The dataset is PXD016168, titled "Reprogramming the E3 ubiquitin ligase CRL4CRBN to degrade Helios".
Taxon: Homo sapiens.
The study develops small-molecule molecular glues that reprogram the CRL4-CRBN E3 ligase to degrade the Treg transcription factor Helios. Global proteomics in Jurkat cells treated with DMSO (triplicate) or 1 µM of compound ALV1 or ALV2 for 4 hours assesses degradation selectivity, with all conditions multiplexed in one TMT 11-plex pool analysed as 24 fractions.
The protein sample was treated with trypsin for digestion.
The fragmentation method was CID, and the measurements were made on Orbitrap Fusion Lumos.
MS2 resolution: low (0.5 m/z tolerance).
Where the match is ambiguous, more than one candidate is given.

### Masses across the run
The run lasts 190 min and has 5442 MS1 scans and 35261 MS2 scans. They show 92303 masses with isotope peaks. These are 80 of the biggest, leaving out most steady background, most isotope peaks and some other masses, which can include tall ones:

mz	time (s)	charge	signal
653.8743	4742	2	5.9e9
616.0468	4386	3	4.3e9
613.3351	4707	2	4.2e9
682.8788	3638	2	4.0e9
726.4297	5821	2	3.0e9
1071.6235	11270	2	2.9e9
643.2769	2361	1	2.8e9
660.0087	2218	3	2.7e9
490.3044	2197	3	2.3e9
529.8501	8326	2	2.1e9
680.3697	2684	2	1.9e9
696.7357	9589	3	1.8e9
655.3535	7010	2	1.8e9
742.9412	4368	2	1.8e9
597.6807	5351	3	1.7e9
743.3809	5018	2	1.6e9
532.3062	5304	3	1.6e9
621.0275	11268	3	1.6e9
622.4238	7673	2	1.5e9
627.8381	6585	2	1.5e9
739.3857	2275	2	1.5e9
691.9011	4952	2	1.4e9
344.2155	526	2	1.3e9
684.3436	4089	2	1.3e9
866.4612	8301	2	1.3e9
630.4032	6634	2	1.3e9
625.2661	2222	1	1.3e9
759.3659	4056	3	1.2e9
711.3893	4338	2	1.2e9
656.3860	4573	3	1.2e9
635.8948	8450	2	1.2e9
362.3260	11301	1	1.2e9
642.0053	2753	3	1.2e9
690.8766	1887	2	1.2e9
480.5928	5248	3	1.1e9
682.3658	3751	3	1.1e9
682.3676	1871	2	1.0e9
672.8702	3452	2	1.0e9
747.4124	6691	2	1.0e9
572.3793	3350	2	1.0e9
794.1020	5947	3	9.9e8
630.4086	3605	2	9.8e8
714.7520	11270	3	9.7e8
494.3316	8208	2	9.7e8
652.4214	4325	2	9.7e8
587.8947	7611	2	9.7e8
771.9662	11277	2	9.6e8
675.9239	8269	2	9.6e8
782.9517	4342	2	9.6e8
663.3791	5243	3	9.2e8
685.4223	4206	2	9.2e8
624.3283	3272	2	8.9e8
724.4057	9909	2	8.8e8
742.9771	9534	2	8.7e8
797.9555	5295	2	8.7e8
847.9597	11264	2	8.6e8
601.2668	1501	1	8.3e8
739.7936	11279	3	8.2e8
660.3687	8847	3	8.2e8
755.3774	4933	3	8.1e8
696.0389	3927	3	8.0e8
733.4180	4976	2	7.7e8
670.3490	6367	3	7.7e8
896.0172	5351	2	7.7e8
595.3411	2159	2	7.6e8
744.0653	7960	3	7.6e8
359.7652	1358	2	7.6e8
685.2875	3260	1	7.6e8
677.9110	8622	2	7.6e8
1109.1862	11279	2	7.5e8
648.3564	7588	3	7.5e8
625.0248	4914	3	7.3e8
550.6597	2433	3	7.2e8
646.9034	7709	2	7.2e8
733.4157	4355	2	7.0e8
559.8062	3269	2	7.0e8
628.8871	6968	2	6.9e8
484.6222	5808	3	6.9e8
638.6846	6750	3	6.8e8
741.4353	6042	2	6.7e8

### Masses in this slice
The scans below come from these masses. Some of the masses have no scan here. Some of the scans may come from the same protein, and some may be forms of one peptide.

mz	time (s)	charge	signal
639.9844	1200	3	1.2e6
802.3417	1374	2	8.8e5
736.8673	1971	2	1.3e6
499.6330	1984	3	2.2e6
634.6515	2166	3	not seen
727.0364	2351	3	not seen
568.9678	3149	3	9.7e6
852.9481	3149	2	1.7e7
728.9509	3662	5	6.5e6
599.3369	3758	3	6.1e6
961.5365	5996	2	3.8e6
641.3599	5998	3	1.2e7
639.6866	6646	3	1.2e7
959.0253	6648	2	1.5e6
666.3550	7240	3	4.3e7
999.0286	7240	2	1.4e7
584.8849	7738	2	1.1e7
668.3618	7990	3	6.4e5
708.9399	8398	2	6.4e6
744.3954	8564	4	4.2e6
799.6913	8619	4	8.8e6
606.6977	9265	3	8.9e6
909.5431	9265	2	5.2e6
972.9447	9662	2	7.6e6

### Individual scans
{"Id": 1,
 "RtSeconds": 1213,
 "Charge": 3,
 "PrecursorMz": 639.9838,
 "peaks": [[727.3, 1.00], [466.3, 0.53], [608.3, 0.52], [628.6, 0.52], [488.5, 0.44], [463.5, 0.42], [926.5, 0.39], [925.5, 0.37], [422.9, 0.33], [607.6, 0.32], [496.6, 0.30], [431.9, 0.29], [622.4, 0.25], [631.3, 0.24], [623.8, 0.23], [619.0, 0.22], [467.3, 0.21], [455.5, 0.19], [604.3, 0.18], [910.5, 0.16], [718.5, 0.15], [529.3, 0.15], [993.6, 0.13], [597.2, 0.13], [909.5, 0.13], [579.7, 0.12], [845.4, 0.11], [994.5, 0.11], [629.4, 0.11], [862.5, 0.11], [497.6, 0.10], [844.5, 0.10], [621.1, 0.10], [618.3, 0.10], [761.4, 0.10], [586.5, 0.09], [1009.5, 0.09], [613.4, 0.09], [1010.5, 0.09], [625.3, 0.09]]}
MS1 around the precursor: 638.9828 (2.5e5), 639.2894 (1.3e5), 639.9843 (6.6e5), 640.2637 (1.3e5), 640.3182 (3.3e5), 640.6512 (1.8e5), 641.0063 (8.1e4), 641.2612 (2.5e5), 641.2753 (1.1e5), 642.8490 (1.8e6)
Ion assignments: y4 = 466.3; y5 +M = 597.2; y8 +PTN = 909.5; y8^2 = 455.5; y10^2 +TM[Oxidation] = 579.7; b6 = 761.4; b7 +T = 862.5; b8 +M[Oxidation] = 1009.5; b10^2 +PT = 604.3; b12^2 +NM = 727.3; b7-H2O = 844.5; b7-NH3 = 845.4; y4 M+1 = 467.3
Best match: [TMT6plex]-AGTSSQTM[Oxidation]PTNMPPPR - 45% / [TMT6plex]-AGTSSQTMPTNM[Oxidation]PPPR - 45%

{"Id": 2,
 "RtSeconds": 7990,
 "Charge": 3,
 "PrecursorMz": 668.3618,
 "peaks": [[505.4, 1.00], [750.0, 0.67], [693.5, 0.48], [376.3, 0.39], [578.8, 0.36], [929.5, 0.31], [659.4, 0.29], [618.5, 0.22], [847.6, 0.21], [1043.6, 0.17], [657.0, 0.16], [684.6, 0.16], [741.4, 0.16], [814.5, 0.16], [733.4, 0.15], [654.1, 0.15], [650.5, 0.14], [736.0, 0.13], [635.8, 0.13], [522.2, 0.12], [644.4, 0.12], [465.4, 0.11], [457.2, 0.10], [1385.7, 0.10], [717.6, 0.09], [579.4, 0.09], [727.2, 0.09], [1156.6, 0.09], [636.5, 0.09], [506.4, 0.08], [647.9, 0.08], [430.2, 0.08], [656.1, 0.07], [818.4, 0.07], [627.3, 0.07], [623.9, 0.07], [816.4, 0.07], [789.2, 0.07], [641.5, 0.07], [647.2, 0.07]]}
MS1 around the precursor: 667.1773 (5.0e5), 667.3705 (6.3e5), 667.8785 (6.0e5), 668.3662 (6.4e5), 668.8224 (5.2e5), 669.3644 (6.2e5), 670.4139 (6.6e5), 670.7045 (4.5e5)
Ion assignments: y1 +K[TMT6plex] = 376.3; y2 +E = 505.4; y3 +I = 618.5; y4 +D = 733.4; y5 +N = 847.6; b4 = 644.4; b6 +DG = 816.4; b7 +I = 929.5; b7^2 = 465.4; b8 +N = 1043.6; b8^2 = 522.2; b9 +L = 1156.6; b9^2 = 578.8; b10^2 +N = 635.8; b11 +D = 1385.7; b11^2 = 693.5; b12^2 +I = 750.0; b13^2 +E = 814.5; b11-H2O^2 = 684.6; y2 M+1 = 506.4
Best match: [TMT6plex]-LEDGDGINLNDIEK[TMT6plex] - 99%

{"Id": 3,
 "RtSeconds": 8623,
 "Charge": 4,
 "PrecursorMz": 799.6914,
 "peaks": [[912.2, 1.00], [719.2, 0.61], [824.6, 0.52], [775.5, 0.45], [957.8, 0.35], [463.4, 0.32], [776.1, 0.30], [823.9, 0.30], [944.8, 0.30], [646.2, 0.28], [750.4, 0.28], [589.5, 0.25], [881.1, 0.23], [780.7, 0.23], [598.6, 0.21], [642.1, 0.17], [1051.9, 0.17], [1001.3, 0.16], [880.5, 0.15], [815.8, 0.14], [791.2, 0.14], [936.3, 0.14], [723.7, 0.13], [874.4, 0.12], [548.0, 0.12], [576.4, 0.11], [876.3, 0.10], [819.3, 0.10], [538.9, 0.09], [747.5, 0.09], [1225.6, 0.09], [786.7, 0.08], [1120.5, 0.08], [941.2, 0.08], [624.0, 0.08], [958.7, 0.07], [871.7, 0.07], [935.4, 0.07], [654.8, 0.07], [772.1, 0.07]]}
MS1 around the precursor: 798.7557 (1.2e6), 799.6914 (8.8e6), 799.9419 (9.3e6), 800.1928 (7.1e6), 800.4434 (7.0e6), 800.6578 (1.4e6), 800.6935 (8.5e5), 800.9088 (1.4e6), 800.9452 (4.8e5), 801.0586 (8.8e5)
Ion assignments: y2 +SK[TMT6plex] = 463.4; y3 +L = 576.4; y5 +GN = 747.5; y10^2 = 642.1; y11^2 +Y = 723.7; y12^2 +N = 780.7; y13^2 +S = 823.9; y14^2 +L = 880.5; y15^2 +Q = 944.8; b10^2 = 654.8; b11^2 +Q = 719.2; b12^2 +L = 775.5; b13^2 +S = 819.3; b14^2 +N = 876.3; b18^2 = 1120.5; b20^2 +PI = 1225.6; b23^3 +GNL = 912.2; b24^3 +S = 941.2; y14-H2O^2 = 871.7; b8^2 or y8^2 = 548.0; b9^2 or y9^2 = 598.6; y7 or b15^2 = 957.8; y16^2 or b16^2 = 1001.3; y17^2 or b17^2 = 1051.9
Best match: [TMT6plex]-HLPTISSETLQLSNYSTHPIGNLSK[TMT6plex] - 99%

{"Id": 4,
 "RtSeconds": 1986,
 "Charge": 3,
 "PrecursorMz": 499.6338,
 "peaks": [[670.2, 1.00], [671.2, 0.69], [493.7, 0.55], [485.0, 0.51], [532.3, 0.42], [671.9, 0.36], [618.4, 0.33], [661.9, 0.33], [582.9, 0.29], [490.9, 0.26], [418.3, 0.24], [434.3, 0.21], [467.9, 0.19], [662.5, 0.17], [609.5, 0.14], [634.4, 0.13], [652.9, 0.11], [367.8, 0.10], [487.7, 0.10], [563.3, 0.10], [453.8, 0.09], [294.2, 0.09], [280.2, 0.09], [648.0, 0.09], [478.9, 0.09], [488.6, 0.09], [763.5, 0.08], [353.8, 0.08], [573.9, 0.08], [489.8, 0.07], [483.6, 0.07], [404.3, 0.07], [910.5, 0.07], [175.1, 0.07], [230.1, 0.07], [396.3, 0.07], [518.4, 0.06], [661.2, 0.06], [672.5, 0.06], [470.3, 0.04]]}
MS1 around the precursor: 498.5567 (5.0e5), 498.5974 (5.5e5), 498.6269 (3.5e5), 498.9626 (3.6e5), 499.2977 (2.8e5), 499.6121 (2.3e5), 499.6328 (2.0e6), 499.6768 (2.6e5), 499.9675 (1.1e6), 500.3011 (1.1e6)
Ion assignments: y1 +R = 175.1; y4 +TAS = 434.3; y5 +E = 563.3; y7 +TV = 763.5; y8 +F = 910.5; b1^2 +[TMT6plex]-K[TMT6plex] = 294.2; b2^2 +F = 367.8; b3^2 +T = 418.3; b4^2 +V = 467.9; b5^2 +E = 532.3; b6^2 +T = 582.9; b7^2 +A = 618.4; b8^2 +S = 661.9; b6-H2O^2 = 573.9; b7-H2O^2 = 609.5; b8-H2O^2 = 652.9; precursor-H2O^3 = 493.7
Best match: [TMT6plex]-K[TMT6plex]FTVETASR - 99%

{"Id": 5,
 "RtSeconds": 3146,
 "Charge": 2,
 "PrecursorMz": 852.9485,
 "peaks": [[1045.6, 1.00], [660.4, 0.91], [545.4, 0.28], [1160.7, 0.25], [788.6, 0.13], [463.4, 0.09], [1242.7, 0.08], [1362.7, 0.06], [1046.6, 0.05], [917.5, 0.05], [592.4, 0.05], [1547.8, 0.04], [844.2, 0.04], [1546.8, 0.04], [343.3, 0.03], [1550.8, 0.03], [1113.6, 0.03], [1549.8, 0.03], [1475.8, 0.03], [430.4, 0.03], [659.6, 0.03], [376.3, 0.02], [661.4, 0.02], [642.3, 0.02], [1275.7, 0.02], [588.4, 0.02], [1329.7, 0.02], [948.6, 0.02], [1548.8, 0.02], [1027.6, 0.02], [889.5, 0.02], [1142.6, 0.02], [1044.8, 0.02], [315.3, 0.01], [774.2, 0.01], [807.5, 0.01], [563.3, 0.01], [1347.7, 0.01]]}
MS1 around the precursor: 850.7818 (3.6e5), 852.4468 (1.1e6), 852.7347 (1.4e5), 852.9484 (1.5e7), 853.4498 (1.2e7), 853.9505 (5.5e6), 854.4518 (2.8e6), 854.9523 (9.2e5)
Ion assignments: y1 +K[TMT6plex] = 376.3; y2 +S = 463.4; y3 +E = 592.4; y5 +PV = 788.6; y7 +PC[Carbamidomethyl] = 1045.6; y8 +D = 1160.7; y10 +SD = 1362.7; b1 +[TMT6plex]-L = 343.3; b2 +S = 430.4; b3 +D = 545.4; b4 +D = 660.4; b6 +PC[Carbamidomethyl] = 917.5; b8 +PV = 1113.6; b9 +E = 1242.7; b10 +S = 1329.7; y7-H2O = 1027.6; a1 = 315.3; precursor-H2O^2 = 844.2; b4 M+1 = 661.4; y7 M+1 = 1046.6
Best match: [TMT6plex]-LSDDPC[Carbamidomethyl]PVESK[TMT6plex] - 99%

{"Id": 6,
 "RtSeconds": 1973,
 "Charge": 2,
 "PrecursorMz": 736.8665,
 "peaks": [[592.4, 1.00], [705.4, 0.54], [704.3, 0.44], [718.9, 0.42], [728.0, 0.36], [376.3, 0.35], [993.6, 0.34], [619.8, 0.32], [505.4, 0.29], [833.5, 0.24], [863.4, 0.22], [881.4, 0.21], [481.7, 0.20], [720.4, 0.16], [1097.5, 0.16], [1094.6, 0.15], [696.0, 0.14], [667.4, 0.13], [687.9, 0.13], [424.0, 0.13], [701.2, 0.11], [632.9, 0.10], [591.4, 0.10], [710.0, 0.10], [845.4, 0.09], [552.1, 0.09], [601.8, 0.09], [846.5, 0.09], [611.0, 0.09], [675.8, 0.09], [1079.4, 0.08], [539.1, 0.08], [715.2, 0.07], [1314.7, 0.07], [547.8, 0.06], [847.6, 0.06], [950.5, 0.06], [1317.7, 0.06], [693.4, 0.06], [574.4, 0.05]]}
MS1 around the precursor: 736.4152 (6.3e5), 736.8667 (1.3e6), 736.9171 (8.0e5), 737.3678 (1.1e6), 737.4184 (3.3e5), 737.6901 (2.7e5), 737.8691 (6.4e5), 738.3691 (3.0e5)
Ion assignments: y1 +K[TMT6plex] = 376.3; y2 +E = 505.4; y3 +S = 592.4; y4 +L = 705.4; y5 +Q = 833.5; y6 +C[Carbamidomethyl] = 993.6; y7 +T = 1094.6; y7^2 = 547.8; y8^2 +S = 591.4; y9^2 +G = 619.8; y10^2 +F = 693.4; b8 = 881.4; b10 +SE = 1097.5; y3-H2O = 574.4; y9-H2O^2 = 611.0; b8-H2O = 863.4; b9-H2O = 950.5; b10-H2O = 1079.4; precursor-H2O^2 = 728.0
Best match: SFGSTC[Carbamidomethyl]QLSEK[TMT6plex] - 99%

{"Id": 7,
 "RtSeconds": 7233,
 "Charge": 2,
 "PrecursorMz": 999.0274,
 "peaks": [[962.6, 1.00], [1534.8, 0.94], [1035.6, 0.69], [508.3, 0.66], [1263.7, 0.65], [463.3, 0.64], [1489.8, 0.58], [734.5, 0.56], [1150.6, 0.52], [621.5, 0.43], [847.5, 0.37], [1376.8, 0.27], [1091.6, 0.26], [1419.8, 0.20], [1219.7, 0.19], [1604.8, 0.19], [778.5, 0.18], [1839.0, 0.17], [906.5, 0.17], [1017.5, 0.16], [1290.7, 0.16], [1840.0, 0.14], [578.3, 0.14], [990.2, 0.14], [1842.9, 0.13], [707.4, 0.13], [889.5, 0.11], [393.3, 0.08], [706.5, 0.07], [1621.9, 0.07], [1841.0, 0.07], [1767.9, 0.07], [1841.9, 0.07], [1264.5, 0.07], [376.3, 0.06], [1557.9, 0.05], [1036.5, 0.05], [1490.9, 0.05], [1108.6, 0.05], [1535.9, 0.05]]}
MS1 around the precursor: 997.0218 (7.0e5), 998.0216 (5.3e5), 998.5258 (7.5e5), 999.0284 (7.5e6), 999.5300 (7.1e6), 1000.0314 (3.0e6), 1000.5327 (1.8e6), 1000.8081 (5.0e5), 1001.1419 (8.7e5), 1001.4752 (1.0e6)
Ion assignments: y1 +K[TMT6plex] = 376.3; y2 +S = 463.3; y3 +D = 578.3; y4 +E = 707.4; y5 +A = 778.5; y6 +Q = 906.5; y7 +E = 1035.6; y8 +D = 1150.6; y9 +L = 1263.7; y10 +I = 1376.8; y11 +L = 1489.8; y12 +D = 1604.8; b1 +[TMT6plex]-Y = 393.3; b2 +D = 508.3; b3 +L = 621.5; b4 +I = 734.5; b5 +L = 847.5; b6 +D = 962.6; b7 +E = 1091.6; b8 +Q = 1219.7; b9 +A = 1290.7; b10 +E = 1419.8; b11 +D = 1534.8; b12 +S = 1621.9; y6-NH3 = 889.5; y7-H2O = 1017.5; a4 = 706.5; precursor-H2O^2 = 990.2; y7 M+1 = 1036.5; y9 M+1 = 1264.5; y11 M+1 = 1490.9; b11 M+1 = 1535.9
Best match: [TMT6plex]-YDLILDEQAEDSK[TMT6plex] - 99%

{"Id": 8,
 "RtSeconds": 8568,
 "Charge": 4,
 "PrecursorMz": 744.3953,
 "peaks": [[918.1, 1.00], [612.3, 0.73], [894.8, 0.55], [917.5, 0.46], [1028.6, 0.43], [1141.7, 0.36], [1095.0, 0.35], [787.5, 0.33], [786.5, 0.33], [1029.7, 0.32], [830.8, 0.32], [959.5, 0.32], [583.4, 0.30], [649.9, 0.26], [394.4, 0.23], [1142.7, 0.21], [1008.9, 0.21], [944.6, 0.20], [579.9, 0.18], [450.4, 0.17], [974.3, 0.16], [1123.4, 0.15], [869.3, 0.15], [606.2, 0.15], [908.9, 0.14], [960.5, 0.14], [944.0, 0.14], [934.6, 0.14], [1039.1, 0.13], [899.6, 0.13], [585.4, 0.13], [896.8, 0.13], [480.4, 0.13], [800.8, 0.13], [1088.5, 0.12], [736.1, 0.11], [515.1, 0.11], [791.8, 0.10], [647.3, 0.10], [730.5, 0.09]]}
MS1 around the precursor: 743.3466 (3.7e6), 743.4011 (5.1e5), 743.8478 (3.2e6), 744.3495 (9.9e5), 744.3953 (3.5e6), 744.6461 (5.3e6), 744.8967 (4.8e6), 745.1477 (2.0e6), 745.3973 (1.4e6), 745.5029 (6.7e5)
Ion assignments: y5 = 583.4; y6 +F = 730.5; y7 +G = 787.5; y7^2 = 394.4; y9 +GD = 959.5; y9^2 = 480.4; y10 +E = 1088.5; y15^2 = 800.8; y16^2 +H = 869.3; y16^3 = 579.9; y17^2 +P = 917.5; y17^3 = 612.3; y18^2 +I = 974.3; b3 +[TMT6plex]-LEL = 585.4; b5 +SN = 786.5; b6 +L = 899.6; b6^2 = 450.4; b7 +E = 1028.6; b8 +I = 1141.7; b13^2 = 830.8; b14^2 +Q = 894.8; b15^2 +V = 944.0; b16^2 +E = 1008.9; b19^2 +GDG = 1123.4; b23^3 = 896.8; y20^2 or b18^2 = 1095.0; y9 M+1 = 960.5; b7 M+1 = 1029.7; b8 M+1 = 1142.7
Best match: [TMT6plex]-LELSNLEIPHQGVQVEGDGFSHAIR - 99%

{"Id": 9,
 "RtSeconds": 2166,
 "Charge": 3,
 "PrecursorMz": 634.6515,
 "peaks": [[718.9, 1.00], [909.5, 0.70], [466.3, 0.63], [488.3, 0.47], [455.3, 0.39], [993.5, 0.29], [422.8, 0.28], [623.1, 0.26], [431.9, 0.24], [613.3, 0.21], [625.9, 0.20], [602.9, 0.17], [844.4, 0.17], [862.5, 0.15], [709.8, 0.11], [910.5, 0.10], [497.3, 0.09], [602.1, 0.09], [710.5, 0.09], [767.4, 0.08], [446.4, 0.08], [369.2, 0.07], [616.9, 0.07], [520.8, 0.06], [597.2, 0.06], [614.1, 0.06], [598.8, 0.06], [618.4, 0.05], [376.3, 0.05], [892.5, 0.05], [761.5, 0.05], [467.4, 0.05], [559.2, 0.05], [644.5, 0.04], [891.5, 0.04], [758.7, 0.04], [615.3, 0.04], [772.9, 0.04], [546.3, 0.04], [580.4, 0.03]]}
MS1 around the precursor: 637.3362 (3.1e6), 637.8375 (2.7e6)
Ion assignments: y3 +PPR = 369.2; y4 +P = 466.3; y5 +M = 597.2; y8 +PTN = 909.5; y8^2 = 455.3; y9^2 +M = 520.8; y14^2 = 772.9; b4 = 546.3; b6 +SQ = 761.5; b7 +T = 862.5; b7^2 = 431.9; b8 +M = 993.5; b8^2 = 497.3; b12^2 = 718.9; b13^2 +P = 767.4; y8-H2O = 891.5; y8-NH3 = 892.5; b7-H2O = 844.4; b8-H2O^2 = 488.3; b12-H2O^2 = 709.8; y4 M+1 = 467.4; y8 M+1 = 910.5
Best match: [TMT6plex]-AGTSSQTMPTNMPPPR - 99%

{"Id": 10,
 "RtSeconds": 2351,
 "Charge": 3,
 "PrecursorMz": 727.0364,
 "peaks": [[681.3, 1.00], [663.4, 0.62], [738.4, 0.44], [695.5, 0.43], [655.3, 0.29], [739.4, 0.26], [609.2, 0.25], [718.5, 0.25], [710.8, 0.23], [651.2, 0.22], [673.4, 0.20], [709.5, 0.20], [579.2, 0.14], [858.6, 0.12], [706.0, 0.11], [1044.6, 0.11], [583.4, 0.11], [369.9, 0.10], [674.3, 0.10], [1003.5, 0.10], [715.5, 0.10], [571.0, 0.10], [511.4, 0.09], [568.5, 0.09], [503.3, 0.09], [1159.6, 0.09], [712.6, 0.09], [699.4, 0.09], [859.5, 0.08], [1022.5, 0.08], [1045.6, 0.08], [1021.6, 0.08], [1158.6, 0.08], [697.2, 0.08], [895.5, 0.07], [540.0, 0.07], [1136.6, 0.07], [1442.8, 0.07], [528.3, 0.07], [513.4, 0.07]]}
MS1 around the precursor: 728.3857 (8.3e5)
Ion assignments: y4 = 528.3; y6 +PL = 738.4; y6^2 = 369.9; y9 +PSV = 1021.6; y10^2 +G = 540.0; y11^2 +G = 568.5; b5 = 673.4; b7 +GQ = 858.6; b9 +GE = 1044.6; b11 +GG = 1158.6; b11-H2O^2 = 571.0; b14-H2O^2 = 712.6; b3 or y15^3 = 503.3; b5 M+1 = 674.3; y6 M+1 = 739.4; b7 M+1 = 859.5; b9 M+1 = 1045.6
Best match: [TMT6plex]-ASDGIGQGEGGPSVPLHTDR - 90%

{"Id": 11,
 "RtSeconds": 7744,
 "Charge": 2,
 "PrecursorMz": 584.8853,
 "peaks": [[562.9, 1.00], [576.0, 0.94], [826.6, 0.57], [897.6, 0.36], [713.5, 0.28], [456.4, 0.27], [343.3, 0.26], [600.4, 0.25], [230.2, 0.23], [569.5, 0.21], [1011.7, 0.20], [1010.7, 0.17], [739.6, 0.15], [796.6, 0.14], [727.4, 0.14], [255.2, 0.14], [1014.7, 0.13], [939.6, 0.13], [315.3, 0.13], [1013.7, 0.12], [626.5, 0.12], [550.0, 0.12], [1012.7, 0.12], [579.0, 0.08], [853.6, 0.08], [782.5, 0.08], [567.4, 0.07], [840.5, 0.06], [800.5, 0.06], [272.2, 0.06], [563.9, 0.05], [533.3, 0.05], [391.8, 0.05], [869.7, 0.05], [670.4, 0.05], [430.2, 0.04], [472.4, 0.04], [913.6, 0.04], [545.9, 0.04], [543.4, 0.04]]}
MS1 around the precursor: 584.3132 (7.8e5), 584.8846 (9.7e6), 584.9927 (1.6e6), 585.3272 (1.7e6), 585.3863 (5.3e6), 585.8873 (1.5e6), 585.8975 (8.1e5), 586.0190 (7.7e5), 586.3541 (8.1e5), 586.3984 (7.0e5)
Ion assignments: y2 +PR = 272.2; y4 +GT = 430.2; y5 +L = 543.4; y6 +G = 600.4; y7 +L = 713.5; y8 +L = 826.6; b1 +[TMT6plex]-I = 343.3; b2 +L = 456.4; b3 +L = 569.5; b4 +G = 626.5; b5 +L = 739.6; b6 +G = 796.6; b7 +T = 897.6; y2-NH3 = 255.2; a1 = 315.3; a7 = 869.7; precursor-H2O^2 = 576.0
Best match: [TMT6plex]-ILLGLGTPR - 99%

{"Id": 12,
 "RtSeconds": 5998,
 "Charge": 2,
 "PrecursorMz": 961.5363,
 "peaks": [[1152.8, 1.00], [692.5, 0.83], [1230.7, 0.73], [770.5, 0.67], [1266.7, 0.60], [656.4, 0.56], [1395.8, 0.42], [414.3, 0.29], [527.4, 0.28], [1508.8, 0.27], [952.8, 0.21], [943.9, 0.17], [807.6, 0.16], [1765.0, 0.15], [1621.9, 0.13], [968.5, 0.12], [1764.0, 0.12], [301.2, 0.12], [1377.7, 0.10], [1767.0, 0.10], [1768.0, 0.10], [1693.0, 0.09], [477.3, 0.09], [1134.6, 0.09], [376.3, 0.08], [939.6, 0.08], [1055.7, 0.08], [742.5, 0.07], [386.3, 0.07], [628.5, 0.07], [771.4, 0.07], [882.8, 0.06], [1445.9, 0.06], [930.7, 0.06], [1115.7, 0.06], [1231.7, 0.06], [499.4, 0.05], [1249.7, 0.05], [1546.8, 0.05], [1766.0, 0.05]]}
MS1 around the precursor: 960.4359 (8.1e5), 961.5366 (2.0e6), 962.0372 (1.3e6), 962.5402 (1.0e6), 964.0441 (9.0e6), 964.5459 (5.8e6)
Ion assignments: y1 +K[TMT6plex] = 376.3; y2 +T = 477.3; y4 +SQ = 692.5; y5 +D = 807.6; y7 +TF = 1055.7; y8 +P = 1152.8; y9 +N = 1266.7; y10 +E = 1395.8; y11 +I = 1508.8; y12 +L = 1621.9; b1 +[TMT6plex]-A = 301.2; b2 +L = 414.3; b3 +I = 527.4; b4 +E = 656.4; b5 +N = 770.5; b7 +PT = 968.5; b8 +F = 1115.7; b9 +D = 1230.7; b11 +SQ = 1445.9; b12 +T = 1546.8; y8-H2O = 1134.6; y9-NH3 = 1249.7; y10-H2O = 1377.7; a2 = 386.3; a3 = 499.4; a4 = 628.5; a5 = 742.5; precursor-H2O^2 = 952.8; b5 M+1 = 771.4; b9 M+1 = 1231.7
Best match: [TMT6plex]-ALIENPTFDSQTK[TMT6plex] - 99%

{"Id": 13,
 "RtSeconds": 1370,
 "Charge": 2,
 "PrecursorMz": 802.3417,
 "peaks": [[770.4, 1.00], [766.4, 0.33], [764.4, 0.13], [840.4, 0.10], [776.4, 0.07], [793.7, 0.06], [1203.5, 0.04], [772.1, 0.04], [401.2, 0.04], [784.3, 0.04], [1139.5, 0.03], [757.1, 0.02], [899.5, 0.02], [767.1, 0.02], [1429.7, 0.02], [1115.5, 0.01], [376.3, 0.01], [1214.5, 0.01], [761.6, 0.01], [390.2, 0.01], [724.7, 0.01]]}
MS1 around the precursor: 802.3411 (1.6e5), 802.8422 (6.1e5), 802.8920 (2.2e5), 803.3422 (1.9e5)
Ion assignments: y3 +PER = 401.2; y6 +YM[Oxidation]E = 840.4; y8 +C[Carbamidomethyl]D = 1115.5; y9 +V = 1214.5; b1 +[TMT6plex]-C[Carbamidomethyl] = 390.2; b4 +VC[Carbamidomethyl]D = 764.4; b7 +YM[Oxidation]E = 1203.5; b9 +PE = 1429.7; precursor-H2O^2 = 793.7
Best match: [TMT6plex]-C[Carbamidomethyl]VC[Carbamidomethyl]DYM[Oxidation]EPER - 99%

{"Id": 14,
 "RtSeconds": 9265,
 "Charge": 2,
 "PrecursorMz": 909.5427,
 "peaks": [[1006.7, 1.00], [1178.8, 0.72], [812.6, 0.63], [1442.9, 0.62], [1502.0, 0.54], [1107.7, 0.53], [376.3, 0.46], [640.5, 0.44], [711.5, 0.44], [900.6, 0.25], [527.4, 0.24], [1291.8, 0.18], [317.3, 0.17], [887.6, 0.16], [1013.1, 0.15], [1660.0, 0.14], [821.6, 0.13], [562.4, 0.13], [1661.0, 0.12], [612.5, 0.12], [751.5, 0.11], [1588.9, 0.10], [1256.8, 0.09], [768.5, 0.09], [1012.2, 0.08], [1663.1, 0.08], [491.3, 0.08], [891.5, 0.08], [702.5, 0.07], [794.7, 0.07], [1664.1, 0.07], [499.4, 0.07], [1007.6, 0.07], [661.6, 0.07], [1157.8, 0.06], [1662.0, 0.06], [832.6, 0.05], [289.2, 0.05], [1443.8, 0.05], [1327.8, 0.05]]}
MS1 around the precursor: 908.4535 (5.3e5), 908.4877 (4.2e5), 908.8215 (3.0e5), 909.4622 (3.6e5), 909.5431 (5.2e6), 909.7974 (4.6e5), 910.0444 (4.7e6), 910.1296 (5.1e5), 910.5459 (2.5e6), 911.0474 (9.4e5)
Ion assignments: y1 +K[TMT6plex] = 376.3; y2 +D = 491.3; y3 +A = 562.4; y4 +V = 661.6; y7 +PTF = 1006.7; y8 +T = 1107.7; y9 +A = 1178.8; y10 +I = 1291.8; y12 +PL = 1502.0; y12^2 = 751.5; b1 +[TMT6plex]-S = 317.3; b3 +PL = 527.4; b4 +I = 640.5; b5 +A = 711.5; b6 +T = 812.6; b9 +PTF = 1157.8; b10 +V = 1256.8; b11 +A = 1327.8; b12 +D = 1442.9; b6-H2O = 794.7; a1 = 289.2; a3 = 499.4; a4 = 612.5; precursor-H2O^2 = 900.6; y7 M+1 = 1007.6; b12 M+1 = 1443.8
Best match: [TMT6plex]-SPLIATPTFVADK[TMT6plex] - 99%

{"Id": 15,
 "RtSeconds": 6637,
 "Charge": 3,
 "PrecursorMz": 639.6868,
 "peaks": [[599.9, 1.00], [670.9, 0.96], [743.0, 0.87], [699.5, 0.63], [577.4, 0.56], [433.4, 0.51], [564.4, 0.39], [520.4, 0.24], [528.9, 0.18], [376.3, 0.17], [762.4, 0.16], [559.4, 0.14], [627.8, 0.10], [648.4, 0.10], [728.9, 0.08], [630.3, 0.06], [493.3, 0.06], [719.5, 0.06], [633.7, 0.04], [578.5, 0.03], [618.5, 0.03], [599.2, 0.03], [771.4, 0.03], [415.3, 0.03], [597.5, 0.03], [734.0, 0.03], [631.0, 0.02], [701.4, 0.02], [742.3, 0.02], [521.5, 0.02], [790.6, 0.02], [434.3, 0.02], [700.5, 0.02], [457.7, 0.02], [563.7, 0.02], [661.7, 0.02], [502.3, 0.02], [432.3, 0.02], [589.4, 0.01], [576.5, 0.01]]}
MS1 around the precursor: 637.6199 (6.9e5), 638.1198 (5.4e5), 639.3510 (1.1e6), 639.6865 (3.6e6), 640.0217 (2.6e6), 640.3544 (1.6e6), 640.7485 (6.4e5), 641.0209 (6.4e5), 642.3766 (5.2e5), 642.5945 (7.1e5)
Ion assignments: y1 +K[TMT6plex] = 376.3; y2 +G = 433.4; y3 +S = 520.4; y4 +G = 577.4; y5 +A = 648.4; y6 +A = 719.5; b11^2 = 564.4; b12^2 +A = 599.9; b14^2 +AA = 670.9; b15^2 +G = 699.5; b16^2 +S = 743.0; b17^2 +G = 771.4; y2-H2O = 415.3; y4-H2O = 559.4; y6-H2O = 701.4; b16-H2O^2 = 734.0; b17-H2O^2 = 762.4; b10^2 or y11-H2O^2 = 528.9; y2 M+1 = 434.3; y3 M+1 = 521.5; y4 M+1 = 578.5
Best match: [TMT6plex]-AAEAAEAAAAAAAAGSGK[TMT6plex] - 90%

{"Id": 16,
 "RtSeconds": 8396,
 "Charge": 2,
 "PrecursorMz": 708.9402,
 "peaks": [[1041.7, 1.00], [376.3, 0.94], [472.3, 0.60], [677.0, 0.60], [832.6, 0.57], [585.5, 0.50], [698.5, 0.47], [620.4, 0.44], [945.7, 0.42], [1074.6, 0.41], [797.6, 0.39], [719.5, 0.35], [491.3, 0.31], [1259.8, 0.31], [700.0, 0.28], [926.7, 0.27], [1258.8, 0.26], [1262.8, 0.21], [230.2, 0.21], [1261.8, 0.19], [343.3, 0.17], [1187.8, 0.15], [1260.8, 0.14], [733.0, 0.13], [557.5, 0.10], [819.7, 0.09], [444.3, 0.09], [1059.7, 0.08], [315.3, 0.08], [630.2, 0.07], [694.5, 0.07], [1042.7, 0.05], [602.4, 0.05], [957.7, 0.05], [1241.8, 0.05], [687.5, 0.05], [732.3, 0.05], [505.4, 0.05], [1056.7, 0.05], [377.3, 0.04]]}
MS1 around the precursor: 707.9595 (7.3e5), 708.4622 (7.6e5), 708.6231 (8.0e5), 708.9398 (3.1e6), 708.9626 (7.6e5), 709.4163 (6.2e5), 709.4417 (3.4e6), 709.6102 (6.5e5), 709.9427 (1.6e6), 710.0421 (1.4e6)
Ion assignments: y1 +K[TMT6plex] = 376.3; y2 +D = 491.3; y3 +E = 620.4; y4 +V = 719.5; y5 +L = 832.6; y6 +I = 945.7; y7 +E = 1074.6; b1 +[TMT6plex]-L = 343.3; b2 +E = 472.3; b3 +I = 585.5; b4 +L = 698.5; b5 +V = 797.6; b6 +E = 926.7; b7 +D = 1041.7; y3-H2O = 602.4; y7-H2O = 1056.7; a1 = 315.3; a2 = 444.3; a3 = 557.5; precursor-H2O^2 = 700.0; y1 M+1 = 377.3; b7 M+1 = 1042.7
Best match: [TMT6plex]-LEILVEDK[TMT6plex] - 99%

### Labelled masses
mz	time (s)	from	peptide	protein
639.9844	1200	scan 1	[TMT6plex]-AGTSSQTM[Oxidation]PTNMPPPR (site uncertain)	MED14
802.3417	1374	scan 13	[TMT6plex]-C[Carbamidomethyl]VC[Carbamidomethyl]DYM[Oxidation]EPER	TSC2
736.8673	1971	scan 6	SFGSTC[Carbamidomethyl]QLSEK[TMT6plex]	TOP2A
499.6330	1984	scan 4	[TMT6plex]-K[TMT6plex]FTVETASR	TOP2A
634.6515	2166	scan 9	[TMT6plex]-AGTSSQTMPTNMPPPR	MED14
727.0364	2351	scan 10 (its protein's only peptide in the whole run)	[TMT6plex]-ASDGIGQGEGGPSVPLHTDR	MAST4 (rests on one peptide)
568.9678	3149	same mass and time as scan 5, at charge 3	[TMT6plex]-LSDDPC[Carbamidomethyl]PVESK[TMT6plex]	MED14
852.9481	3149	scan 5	[TMT6plex]-LSDDPC[Carbamidomethyl]PVESK[TMT6plex]	MED14
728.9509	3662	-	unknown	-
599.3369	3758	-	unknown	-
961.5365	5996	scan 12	[TMT6plex]-ALIENPTFDSQTK[TMT6plex]	TOP2A
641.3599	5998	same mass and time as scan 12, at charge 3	[TMT6plex]-ALIENPTFDSQTK[TMT6plex]	TOP2A
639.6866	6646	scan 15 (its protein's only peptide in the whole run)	[TMT6plex]-AAEAAEAAAAAAAAGSGK[TMT6plex]	ZFTRAF1 (rests on one peptide)
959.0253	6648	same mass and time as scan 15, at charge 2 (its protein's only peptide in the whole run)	[TMT6plex]-AAEAAEAAAAAAAAGSGK[TMT6plex]	ZFTRAF1 (rests on one peptide)
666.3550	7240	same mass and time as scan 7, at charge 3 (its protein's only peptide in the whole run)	[TMT6plex]-YDLILDEQAEDSK[TMT6plex]	PPIL4 (rests on one peptide)
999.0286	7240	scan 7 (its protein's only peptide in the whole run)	[TMT6plex]-YDLILDEQAEDSK[TMT6plex]	PPIL4 (rests on one peptide)
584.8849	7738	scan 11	[TMT6plex]-ILLGLGTPR	TSC2
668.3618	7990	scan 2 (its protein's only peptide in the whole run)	[TMT6plex]-LEDGDGINLNDIEK[TMT6plex]	CTIF (rests on one peptide)
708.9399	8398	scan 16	[TMT6plex]-LEILVEDK[TMT6plex]	MED14
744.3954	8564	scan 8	[TMT6plex]-LELSNLEIPHQGVQVEGDGFSHAIR	MED14
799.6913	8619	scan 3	[TMT6plex]-HLPTISSETLQLSNYSTHPIGNLSK[TMT6plex]	MED14
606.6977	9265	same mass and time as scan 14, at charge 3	[TMT6plex]-SPLIATPTFVADK[TMT6plex]	NR2C2
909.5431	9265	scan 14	[TMT6plex]-SPLIATPTFVADK[TMT6plex]	NR2C2
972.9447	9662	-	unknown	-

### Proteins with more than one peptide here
- Scans 1, 3, 5, 8, 9 and 16: 5 peptides of Mediator of RNA polymerase II transcription subunit 14 (MED14, O60244). These scans cover residues 250-257, 511-535, 616-626, 659-683 and 1147-1162 of its 1454 residues.
- Scans 4, 6 and 12: 3 peptides of DNA topoisomerase 2-alpha (TOP2A, P11388). These scans cover residues 176-184, 366-378 and 387-397 of its 1531 residues.
- Scans 11 and 13: 2 peptides of Tuberin (TSC2, P49815). These scans cover residues 17-25 and 644-653 of its 1807 residues.